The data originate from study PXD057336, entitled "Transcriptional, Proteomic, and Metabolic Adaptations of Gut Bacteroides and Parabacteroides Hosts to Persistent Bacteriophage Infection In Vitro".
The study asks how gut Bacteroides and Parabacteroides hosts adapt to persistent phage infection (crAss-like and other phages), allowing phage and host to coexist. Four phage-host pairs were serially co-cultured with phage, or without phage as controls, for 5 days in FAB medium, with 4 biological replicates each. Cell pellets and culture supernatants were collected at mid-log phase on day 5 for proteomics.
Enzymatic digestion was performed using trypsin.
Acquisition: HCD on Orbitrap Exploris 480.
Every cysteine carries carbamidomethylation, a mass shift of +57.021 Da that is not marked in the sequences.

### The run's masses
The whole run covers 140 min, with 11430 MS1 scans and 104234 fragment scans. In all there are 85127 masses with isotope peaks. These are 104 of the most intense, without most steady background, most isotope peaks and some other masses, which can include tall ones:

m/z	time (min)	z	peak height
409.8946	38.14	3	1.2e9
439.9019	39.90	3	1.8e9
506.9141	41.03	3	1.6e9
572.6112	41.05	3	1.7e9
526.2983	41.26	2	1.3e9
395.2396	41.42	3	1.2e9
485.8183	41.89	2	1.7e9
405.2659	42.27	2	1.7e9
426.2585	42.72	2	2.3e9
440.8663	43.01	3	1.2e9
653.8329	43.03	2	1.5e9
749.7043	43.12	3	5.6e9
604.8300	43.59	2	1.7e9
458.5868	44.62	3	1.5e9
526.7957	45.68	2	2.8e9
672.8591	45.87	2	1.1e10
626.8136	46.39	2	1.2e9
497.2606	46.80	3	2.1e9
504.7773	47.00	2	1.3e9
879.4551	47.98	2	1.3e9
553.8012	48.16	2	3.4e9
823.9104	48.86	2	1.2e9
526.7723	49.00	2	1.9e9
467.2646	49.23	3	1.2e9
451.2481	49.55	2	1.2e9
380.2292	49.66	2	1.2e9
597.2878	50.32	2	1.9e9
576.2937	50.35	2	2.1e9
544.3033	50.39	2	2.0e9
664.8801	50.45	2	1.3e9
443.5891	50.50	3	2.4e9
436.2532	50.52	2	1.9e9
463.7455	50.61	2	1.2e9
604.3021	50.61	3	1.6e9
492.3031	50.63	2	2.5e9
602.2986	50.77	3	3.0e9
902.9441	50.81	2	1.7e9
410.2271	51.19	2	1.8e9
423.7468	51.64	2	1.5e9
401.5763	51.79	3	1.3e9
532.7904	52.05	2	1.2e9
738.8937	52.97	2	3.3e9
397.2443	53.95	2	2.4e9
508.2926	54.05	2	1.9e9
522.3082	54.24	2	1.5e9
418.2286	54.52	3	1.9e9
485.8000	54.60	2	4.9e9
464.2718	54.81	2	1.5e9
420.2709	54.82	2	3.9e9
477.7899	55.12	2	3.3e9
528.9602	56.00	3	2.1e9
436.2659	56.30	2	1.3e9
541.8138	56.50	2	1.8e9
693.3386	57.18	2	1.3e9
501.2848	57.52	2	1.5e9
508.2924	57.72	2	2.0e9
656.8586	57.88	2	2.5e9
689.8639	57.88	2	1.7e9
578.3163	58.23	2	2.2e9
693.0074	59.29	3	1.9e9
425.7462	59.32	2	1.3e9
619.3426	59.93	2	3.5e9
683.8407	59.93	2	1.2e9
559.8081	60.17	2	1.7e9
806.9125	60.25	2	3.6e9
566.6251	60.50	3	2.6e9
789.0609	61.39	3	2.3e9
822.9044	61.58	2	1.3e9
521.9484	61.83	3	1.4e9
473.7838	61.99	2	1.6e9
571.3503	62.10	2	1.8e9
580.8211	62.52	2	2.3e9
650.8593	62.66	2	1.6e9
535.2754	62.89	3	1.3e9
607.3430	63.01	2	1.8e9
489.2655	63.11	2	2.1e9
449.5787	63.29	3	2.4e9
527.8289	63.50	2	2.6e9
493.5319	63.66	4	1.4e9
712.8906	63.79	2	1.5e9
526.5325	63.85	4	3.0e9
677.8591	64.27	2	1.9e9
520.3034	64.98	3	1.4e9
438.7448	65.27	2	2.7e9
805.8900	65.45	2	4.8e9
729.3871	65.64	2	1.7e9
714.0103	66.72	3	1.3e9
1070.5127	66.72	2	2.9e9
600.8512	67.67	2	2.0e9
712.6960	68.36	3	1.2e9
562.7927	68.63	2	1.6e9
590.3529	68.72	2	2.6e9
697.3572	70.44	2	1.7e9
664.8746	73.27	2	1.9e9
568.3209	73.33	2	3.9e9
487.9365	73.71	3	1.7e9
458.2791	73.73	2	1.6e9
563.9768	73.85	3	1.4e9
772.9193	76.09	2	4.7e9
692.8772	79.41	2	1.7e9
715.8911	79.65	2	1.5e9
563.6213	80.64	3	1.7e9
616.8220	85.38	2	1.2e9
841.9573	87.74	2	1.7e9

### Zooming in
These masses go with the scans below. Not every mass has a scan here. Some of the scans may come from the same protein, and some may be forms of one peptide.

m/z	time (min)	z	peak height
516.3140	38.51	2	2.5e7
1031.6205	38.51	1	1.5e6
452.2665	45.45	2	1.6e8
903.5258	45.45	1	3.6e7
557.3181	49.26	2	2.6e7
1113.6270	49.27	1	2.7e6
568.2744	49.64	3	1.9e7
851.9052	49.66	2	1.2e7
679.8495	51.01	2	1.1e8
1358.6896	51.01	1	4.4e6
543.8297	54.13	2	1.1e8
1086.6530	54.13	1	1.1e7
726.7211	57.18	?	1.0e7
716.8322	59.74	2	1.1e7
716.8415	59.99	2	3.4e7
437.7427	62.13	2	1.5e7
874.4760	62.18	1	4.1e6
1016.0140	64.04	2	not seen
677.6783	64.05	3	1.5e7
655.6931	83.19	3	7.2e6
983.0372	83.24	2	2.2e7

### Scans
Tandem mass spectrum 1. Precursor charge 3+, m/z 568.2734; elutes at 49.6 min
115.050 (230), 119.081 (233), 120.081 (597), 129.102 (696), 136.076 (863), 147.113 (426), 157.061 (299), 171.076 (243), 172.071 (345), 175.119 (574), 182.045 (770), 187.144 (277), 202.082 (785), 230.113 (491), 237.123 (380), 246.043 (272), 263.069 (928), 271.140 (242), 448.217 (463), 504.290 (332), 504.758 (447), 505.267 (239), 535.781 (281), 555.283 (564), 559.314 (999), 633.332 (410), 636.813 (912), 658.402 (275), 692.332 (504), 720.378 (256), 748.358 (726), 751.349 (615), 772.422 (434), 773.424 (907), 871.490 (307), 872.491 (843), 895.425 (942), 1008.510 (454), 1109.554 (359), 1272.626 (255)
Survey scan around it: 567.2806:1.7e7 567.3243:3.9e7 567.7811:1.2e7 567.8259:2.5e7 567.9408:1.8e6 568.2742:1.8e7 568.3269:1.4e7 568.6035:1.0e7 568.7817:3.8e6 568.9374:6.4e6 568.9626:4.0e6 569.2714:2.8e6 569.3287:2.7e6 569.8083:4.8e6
Interpretation: SNTQYTLFDESKNR
Match probability: 90%
Competing matches: SNTQYTIFDESKNR (10%)
Peak labels (first sequence):
120.081: Imm-F
136.076: Imm-Y
175.119: y1
202.082: b2
230.113: int(TQ)
448.217: y7 2+
504.290: y4
504.758: y8 2+
555.283: y9 2+
633.332: y5
636.813: y10 2+
692.332: y11-NH3 2+
748.358: y6
895.425: y7
1008.510: y8
1109.554: y9
1272.626: y10

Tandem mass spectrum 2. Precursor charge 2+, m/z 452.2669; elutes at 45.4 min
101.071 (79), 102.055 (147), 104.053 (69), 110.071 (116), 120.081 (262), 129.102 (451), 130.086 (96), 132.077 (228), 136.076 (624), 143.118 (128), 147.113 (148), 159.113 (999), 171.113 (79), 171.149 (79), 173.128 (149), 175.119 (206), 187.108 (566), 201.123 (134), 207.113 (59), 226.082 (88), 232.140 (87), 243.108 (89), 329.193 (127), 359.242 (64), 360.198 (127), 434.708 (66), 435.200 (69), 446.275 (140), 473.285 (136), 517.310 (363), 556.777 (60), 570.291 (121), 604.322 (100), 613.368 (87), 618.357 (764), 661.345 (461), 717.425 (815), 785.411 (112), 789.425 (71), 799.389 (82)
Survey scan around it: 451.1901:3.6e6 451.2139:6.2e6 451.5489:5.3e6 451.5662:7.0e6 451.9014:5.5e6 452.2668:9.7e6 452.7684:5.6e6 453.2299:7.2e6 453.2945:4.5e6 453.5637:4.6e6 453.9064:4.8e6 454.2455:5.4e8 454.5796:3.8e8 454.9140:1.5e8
Interpretation: SVVTASIAR
Match probability: 99%
Peak labels:
159.113: a2
173.128: int(VT-CO)
175.119: y1
187.108: b2
201.123: int(VT)
359.242: y3
446.275: y4
517.310: y5
618.357: y6
717.425: y7

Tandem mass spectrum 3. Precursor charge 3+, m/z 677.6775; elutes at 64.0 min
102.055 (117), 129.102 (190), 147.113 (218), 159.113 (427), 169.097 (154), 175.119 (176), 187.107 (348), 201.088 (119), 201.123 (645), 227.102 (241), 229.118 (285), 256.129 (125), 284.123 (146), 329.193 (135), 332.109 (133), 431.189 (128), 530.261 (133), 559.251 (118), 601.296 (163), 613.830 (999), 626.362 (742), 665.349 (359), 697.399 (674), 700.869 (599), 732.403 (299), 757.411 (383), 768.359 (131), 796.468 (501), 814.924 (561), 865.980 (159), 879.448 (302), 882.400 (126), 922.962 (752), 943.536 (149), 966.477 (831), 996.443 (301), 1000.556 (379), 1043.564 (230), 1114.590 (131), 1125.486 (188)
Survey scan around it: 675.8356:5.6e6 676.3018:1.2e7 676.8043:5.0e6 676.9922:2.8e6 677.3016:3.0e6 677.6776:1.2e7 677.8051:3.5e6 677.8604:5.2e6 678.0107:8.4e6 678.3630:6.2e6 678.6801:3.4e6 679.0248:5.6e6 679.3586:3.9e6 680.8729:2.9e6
Interpretation: VSSEDLANTAPVRMDNALK
Match probability: 99%
Peak labels:
102.055: Imm-E
129.102: y1-H2O
147.113: y1
159.113: a2
169.097: b2-H2O
187.107: b2
201.123: int(DL-CO)
229.118: int(DL)
256.129: b3-H2O
332.109: int(SED)
665.349: y12 2+
700.869: y13 2+
757.411: y14 2+
814.924: y15 2+
879.448: y16 2+
922.962: y17 2+
966.477: y18 2+
1043.564: y9
Looks chimeric with: GAPEGFVAPVTPGR [z=2] - y1 175.119, y3 329.193, b6 559.251, y6 626.362, y7 697.399, y8 796.468, y9 943.536, y10 1000.556

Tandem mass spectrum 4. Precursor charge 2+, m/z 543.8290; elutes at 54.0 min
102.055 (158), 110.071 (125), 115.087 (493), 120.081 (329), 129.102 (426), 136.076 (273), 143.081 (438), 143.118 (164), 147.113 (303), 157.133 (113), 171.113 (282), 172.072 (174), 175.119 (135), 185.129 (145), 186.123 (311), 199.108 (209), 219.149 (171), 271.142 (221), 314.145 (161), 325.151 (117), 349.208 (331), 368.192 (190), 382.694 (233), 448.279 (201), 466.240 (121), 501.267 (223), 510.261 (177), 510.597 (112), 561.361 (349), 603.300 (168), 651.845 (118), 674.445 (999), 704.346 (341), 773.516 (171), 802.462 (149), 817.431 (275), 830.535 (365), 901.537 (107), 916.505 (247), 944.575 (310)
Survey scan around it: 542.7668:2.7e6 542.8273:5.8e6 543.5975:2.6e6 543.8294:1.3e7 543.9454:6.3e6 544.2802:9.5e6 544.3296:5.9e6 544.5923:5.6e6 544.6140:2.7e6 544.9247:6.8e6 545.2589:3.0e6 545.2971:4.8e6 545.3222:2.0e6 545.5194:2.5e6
Interpretation: AANGVILVTTK
Match probability: 85%
Competing matches: AANGVIIVTTK (10%)
Peak labels (first sequence):
115.087: a2
129.102: y1-H2O
143.081: b2
147.113: y1
172.072: int(NG)
271.142: int(NGV)
314.145: b4
349.208: y3
448.279: y4
561.361: y5
674.445: y6
773.516: y7
830.535: y8
944.575: y9

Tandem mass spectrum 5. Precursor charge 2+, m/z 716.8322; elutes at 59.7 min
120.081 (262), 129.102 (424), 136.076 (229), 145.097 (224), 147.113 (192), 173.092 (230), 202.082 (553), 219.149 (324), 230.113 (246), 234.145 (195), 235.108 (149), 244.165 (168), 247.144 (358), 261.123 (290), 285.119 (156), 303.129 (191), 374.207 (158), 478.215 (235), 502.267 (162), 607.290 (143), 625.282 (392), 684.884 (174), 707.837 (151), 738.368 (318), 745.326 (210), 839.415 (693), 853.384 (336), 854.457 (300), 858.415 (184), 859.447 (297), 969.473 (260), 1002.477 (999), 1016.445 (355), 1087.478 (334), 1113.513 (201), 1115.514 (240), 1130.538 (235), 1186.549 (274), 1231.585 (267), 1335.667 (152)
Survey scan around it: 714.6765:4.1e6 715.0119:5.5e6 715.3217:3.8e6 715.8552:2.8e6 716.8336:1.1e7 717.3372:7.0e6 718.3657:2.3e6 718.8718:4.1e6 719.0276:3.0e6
Compared with scan 1, this peptide measures about 270.15 Da lighter. The peaks in common include that scan's b2. Shifted by that mass: scan 1's y4 to 234.145 (y2 here), y6 to 478.215 (y4 here), y7 to 625.282 (y5 here), y8 to 738.368 (y6 here), y9 to 839.415 (y7 here).
Interpretation: SNTQYTLFDESK
Match probability: 90%
Competing matches: SNTQYTIFDESK (10%)
Peak labels (first sequence):
120.081: Imm-F
129.102: y1-H2O
136.076: Imm-Y
147.113: y1
202.082: b2
230.113: int(TQ)
234.145: y2
285.119: b3-H2O
303.129: b3
478.215: y4
607.290: y10-H2O 2+
625.282: y5
738.368: y6
839.415: y7
1002.477: y8
1113.513: y9-NH3
1130.538: y9
1231.585: y10

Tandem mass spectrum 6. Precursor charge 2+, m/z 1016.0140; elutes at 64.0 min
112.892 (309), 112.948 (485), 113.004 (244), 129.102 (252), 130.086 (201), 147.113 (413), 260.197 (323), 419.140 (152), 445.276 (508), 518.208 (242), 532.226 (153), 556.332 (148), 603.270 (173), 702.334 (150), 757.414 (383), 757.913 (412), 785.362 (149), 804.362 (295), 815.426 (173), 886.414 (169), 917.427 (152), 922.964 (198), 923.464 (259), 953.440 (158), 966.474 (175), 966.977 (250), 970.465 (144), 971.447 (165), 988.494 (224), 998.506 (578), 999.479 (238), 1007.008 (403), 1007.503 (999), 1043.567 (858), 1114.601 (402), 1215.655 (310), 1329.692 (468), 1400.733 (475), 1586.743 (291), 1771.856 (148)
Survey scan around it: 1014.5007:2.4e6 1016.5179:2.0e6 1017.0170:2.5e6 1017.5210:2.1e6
The same neutral mass as scan 3, in a different charge state and at about the same time. Recurring here: that scan's y1, y9, y14 2+, y17 2+ and y18 2+.
Interpretation: VSSEDLANTAPVRMDNALK
Match probability: 99%
Peak labels:
129.102: y1-H2O
130.086: y1-NH3
147.113: y1
260.197: y2
419.140: int(SSED)
445.276: y4
518.208: b5
702.334: b7
757.414: y14 2+
757.913: y14 2+ iso1
785.362: b15-NH3 2+
886.414: b17 2+
917.427: b9
922.964: y17 2+
923.464: y17 2+ iso1
966.474: y18 2+
966.977: y18 2+ iso1
971.447: b10-NH3
1007.008: prec-H2O 2+
1007.503: prec-NH3 2+
1043.567: y9
1114.601: y10
1215.655: y11
1329.692: y12
1400.733: y13
1586.743: b15
1771.856: b17

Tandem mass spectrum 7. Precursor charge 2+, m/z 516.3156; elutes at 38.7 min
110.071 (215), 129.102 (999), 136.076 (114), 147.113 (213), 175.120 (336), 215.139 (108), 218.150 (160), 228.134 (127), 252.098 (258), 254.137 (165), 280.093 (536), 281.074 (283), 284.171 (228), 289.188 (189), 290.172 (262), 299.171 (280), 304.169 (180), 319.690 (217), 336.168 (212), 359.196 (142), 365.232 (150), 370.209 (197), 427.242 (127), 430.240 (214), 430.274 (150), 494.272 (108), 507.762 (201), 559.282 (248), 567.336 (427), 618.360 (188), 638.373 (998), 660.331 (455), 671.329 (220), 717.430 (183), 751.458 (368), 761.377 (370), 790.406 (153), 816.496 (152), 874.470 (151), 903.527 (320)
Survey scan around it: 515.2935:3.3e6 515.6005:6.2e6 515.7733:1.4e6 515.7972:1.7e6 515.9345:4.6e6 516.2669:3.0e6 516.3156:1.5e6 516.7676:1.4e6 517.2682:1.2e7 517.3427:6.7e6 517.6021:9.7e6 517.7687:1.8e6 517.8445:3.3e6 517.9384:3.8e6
Relative to scan 2, the neutral mass is about 128.10 Da heavier. The peaks in common include scan 2's y1, y6 and y7.
Interpretation: KSVVTASIAR
Match probability: 90%
Peak labels:
175.120: y1
618.360: y6
717.430: y7
816.496: y8
903.527: y9
Looks chimeric with: VGRNPM(+15.99)ITTEAPSR [z=3] - b4 427.242, y4 430.240, y5 559.282, y6 660.331, b6 671.329, y7 761.377, y8 874.470

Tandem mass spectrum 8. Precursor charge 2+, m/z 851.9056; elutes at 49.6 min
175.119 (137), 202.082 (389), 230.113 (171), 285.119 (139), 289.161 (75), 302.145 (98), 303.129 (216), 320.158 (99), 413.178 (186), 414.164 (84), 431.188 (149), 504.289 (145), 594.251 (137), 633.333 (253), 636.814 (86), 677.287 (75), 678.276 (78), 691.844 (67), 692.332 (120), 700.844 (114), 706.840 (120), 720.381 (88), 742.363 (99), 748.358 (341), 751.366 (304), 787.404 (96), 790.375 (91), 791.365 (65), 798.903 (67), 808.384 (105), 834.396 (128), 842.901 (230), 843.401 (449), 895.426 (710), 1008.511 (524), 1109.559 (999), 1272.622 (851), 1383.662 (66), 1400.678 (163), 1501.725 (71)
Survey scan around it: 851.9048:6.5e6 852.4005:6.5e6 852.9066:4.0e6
Same neutral mass as scan 1, at another charge and at about the same time. The peaks in common include that scan's y4, y5, y6, y7, y8, y9, y10 and y10 2+.
Interpretation: SNTQYTLFDESKNR
Match probability: 90%
Competing matches: SNTQYTIFDESKNR (10%)
Peak labels (first sequence):
175.119: y1
202.082: b2
230.113: int(TQ)
285.119: b3-H2O
289.161: y2
303.129: b3
413.178: b4-H2O
414.164: b4-NH3
431.188: b4
504.289: y4
594.251: b5
633.333: y5
636.814: y10 2+
677.287: b6-H2O
678.276: b6-NH3
691.844: y11-H2O 2+
692.332: y11-NH3 2+
700.844: y11 2+
742.363: y12-H2O 2+
748.358: y6
751.366: y12 2+
790.375: b7-H2O
808.384: b7
842.901: prec-H2O 2+
843.401: prec-H2O 2+ iso1
895.426: y7
1008.511: y8
1109.559: y9
1272.622: y10
1383.662: y11-NH3
1400.678: y11
1501.725: y12

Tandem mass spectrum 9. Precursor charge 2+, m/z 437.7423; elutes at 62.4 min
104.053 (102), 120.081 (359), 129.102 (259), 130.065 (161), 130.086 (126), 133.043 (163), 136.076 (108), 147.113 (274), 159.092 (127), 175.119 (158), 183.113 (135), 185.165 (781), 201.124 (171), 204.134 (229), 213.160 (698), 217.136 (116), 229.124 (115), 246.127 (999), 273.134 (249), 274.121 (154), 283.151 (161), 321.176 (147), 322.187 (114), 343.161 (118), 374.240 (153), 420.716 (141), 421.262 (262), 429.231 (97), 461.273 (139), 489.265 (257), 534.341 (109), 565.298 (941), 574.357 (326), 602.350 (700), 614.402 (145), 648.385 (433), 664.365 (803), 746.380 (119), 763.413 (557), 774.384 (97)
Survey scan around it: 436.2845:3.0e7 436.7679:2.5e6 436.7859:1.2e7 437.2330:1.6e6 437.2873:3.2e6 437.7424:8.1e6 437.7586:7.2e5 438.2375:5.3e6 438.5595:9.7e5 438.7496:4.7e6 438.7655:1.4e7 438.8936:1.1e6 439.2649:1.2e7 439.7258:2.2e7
Interpretation: NWLNSLK
Match probability: 90%
Peak labels:
129.102: y1-H2O
130.086: y1-NH3
147.113: y1
159.092: Imm-W
273.134: a2
429.231: prec-NH3 2+
461.273: y4
574.357: y5

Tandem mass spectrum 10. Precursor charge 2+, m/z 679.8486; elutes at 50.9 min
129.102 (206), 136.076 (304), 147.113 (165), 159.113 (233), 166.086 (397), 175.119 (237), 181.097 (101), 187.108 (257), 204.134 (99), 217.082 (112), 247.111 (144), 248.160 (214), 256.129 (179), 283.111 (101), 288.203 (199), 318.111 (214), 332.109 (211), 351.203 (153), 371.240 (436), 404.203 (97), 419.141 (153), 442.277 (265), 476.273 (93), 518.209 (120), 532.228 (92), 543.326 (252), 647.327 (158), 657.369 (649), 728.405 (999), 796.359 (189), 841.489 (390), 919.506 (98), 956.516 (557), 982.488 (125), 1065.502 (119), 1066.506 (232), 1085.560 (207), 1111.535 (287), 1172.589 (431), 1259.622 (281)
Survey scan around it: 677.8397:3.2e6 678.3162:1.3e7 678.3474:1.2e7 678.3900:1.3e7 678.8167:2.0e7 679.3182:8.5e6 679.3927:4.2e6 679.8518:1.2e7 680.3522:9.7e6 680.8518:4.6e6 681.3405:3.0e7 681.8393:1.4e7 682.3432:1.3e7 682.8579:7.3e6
Against scan 6, the neutral mass is about 672.33 Da lighter. The peaks in common include that scan's b5. Shifted by that mass: scan 6's y9 to 371.240 (y3 here), y10 to 442.277 (y4 here), y11 to 543.326 (y5 here), y12 to 657.369 (y6 here), y13 to 728.405 (y7 here).
Interpretation: VSSEDLANTAPVR
Match probability: 99%
Peak labels:
159.113: a2
175.119: y1
187.108: b2
217.082: int(SE)
256.129: b3-H2O
332.109: int(SED)
371.240: y3
419.141: int(SSED)
442.277: y4
518.209: b5
543.326: y5
657.369: y6
728.405: y7
841.489: y8
956.516: y9
1085.560: y10
1172.589: y11
1259.622: y12

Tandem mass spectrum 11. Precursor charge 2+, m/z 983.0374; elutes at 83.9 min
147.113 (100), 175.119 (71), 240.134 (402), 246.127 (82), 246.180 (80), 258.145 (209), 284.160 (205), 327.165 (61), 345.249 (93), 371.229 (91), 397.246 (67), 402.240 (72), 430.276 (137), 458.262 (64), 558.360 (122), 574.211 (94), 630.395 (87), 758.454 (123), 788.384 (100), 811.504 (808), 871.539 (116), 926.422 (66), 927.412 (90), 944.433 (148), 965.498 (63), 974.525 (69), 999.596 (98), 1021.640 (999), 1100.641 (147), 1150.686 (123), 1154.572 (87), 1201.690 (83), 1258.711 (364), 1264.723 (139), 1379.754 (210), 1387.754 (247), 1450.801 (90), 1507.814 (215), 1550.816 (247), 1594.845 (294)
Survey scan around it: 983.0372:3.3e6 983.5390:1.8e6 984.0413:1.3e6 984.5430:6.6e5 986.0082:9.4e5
Interpretation: GTVISGADNEPLPGVNVVVK
Match probability: 99%
Peak labels:
147.113: y1
240.134: b3-H2O
246.180: y2
258.145: b3
345.249: y3
371.229: b4
458.262: b5
558.360: y5
811.504: y8
926.422: b10-H2O
927.412: b10-NH3
944.433: b10
974.525: prec-NH3 2+
1021.640: y10
1150.686: y11
1154.572: b12
1264.723: y12
1379.754: y13
1450.801: y14
1507.814: y15
1594.845: y16

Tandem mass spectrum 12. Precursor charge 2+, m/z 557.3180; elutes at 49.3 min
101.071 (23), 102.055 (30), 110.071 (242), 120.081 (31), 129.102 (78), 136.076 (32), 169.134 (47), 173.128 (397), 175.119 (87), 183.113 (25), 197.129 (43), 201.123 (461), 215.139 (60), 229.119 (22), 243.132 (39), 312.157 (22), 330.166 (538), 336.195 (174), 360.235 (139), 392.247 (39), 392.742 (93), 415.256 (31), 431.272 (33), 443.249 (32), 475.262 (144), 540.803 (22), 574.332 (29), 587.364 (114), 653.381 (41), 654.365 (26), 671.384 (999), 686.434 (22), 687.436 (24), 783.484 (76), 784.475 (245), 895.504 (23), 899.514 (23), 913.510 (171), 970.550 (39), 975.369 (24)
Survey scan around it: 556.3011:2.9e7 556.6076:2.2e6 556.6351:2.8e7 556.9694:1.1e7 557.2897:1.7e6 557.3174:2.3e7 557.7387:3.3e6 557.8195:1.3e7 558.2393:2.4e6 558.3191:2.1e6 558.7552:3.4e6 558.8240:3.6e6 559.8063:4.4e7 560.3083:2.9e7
Interpretation: SLEIPVN(+0.98)GKR
Match probability: 99%
Peak labels:
102.055: Imm-E
169.134: int(PV-CO)
173.128: a2
175.119: y1
183.113: b2-H2O
197.129: int(PV)
201.123: b2
215.139: int(LE-CO)
243.132: int(LE)
312.157: b3-H2O
330.166: b3
336.195: y6 2+
360.235: y3
415.256: a4
443.249: b4
475.262: y4
574.332: y5
671.384: y6
784.475: y7
895.504: y8-H2O
913.510: y8

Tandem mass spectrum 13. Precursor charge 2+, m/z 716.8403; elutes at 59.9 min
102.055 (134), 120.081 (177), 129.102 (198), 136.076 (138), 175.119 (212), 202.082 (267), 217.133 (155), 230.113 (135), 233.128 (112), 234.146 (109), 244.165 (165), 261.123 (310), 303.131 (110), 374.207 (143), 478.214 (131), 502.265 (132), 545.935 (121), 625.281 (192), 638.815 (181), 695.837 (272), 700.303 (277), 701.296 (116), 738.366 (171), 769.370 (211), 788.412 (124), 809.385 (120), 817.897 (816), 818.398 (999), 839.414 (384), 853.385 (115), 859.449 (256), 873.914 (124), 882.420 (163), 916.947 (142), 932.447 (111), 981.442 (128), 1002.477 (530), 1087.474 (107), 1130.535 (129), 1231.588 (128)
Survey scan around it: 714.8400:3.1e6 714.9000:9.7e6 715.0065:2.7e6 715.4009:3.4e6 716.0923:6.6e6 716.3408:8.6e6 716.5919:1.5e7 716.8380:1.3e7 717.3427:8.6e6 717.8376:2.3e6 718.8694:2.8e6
Same precursor as scan 5 and at about the same time. The peaks in common include that scan's y2, y4, y5, y6, y7, y8, y9 and y10.
Interpretation: SNTQYTLFDESK
Match probability: 80%
Competing matches: SNTQYTIFDESK (10%)
Peak labels (first sequence):
102.055: Imm-E
120.081: Imm-F
129.102: y1-H2O
136.076: Imm-Y
202.082: b2
234.146: y2
303.131: b3
478.214: y4
625.281: y5
738.366: y6
839.414: y7
1002.477: y8
1130.535: y9
1231.588: y10

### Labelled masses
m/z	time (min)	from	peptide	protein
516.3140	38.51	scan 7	KSVVTASIAR	TonB-dependent receptor (A0A4Q5HGS1)
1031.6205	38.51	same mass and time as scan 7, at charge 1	KSVVTASIAR	TonB-dependent receptor (A0A4Q5HGS1)
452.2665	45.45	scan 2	SVVTASIAR	TonB-dependent receptor (A0A4Q5HGS1)
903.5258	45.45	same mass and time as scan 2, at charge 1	SVVTASIAR	TonB-dependent receptor (A0A4Q5HGS1)
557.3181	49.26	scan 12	SLEIPVN(+0.98)GKR	TonB-dependent receptor (A0A4Q5HGS1)
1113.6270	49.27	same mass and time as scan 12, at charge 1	SLEIPVN(+0.98)GKR	TonB-dependent receptor (A0A4Q5HGS1)
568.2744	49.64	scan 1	SNTQYTLFDESKNR	TonB-dependent receptor (A0A4Q5HGS1)
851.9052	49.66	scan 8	SNTQYTLFDESKNR	TonB-dependent receptor (A0A4Q5HGS1)
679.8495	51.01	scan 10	VSSEDLANTAPVR	TonB-dependent receptor (A0A4Q5HGS1)
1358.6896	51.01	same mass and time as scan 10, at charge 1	VSSEDLANTAPVR	TonB-dependent receptor (A0A4Q5HGS1)
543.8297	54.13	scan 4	AANGVILVTTK	TonB-dependent receptor (A0A4Q5HGS1)
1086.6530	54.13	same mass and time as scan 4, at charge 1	AANGVILVTTK	TonB-dependent receptor (A0A4Q5HGS1)
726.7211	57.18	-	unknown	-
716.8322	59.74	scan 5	SNTQYTLFDESK	TonB-dependent receptor (A0A4Q5HGS1)
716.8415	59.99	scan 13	SNTQYTLFDESK (I or L uncertain)	TonB-dependent receptor (A0A4Q5HGS1)
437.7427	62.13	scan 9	NWLNSLK	TonB-dependent receptor (A0A4Q5HGS1)
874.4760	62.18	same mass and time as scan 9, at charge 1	NWLNSLK	TonB-dependent receptor (A0A4Q5HGS1)
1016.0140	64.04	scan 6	VSSEDLANTAPVRMDNALK	TonB-dependent receptor (A0A4Q5HGS1)
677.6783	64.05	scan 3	VSSEDLANTAPVRMDNALK	TonB-dependent receptor (A0A4Q5HGS1)
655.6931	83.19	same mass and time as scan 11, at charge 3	GTVISGADNEPLPGVNVVVK	TonB-dependent receptor (A0A4Q5HGS1)
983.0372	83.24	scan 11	GTVISGADNEPLPGVNVVVK	TonB-dependent receptor (A0A4Q5HGS1)

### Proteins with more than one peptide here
- Scans 1, 2, 3, 4, 5, 6, 7, 8, 9, 10, 11, 12 and 13: 10 peptides of TonB-dependent receptor (EAJ06_08915, A0A4Q5HGS1, Bacteroides intestinalis). These scans cover residues 27-46, 80-89, 115-143, 221-231 and 348-368 of its 1051 residues.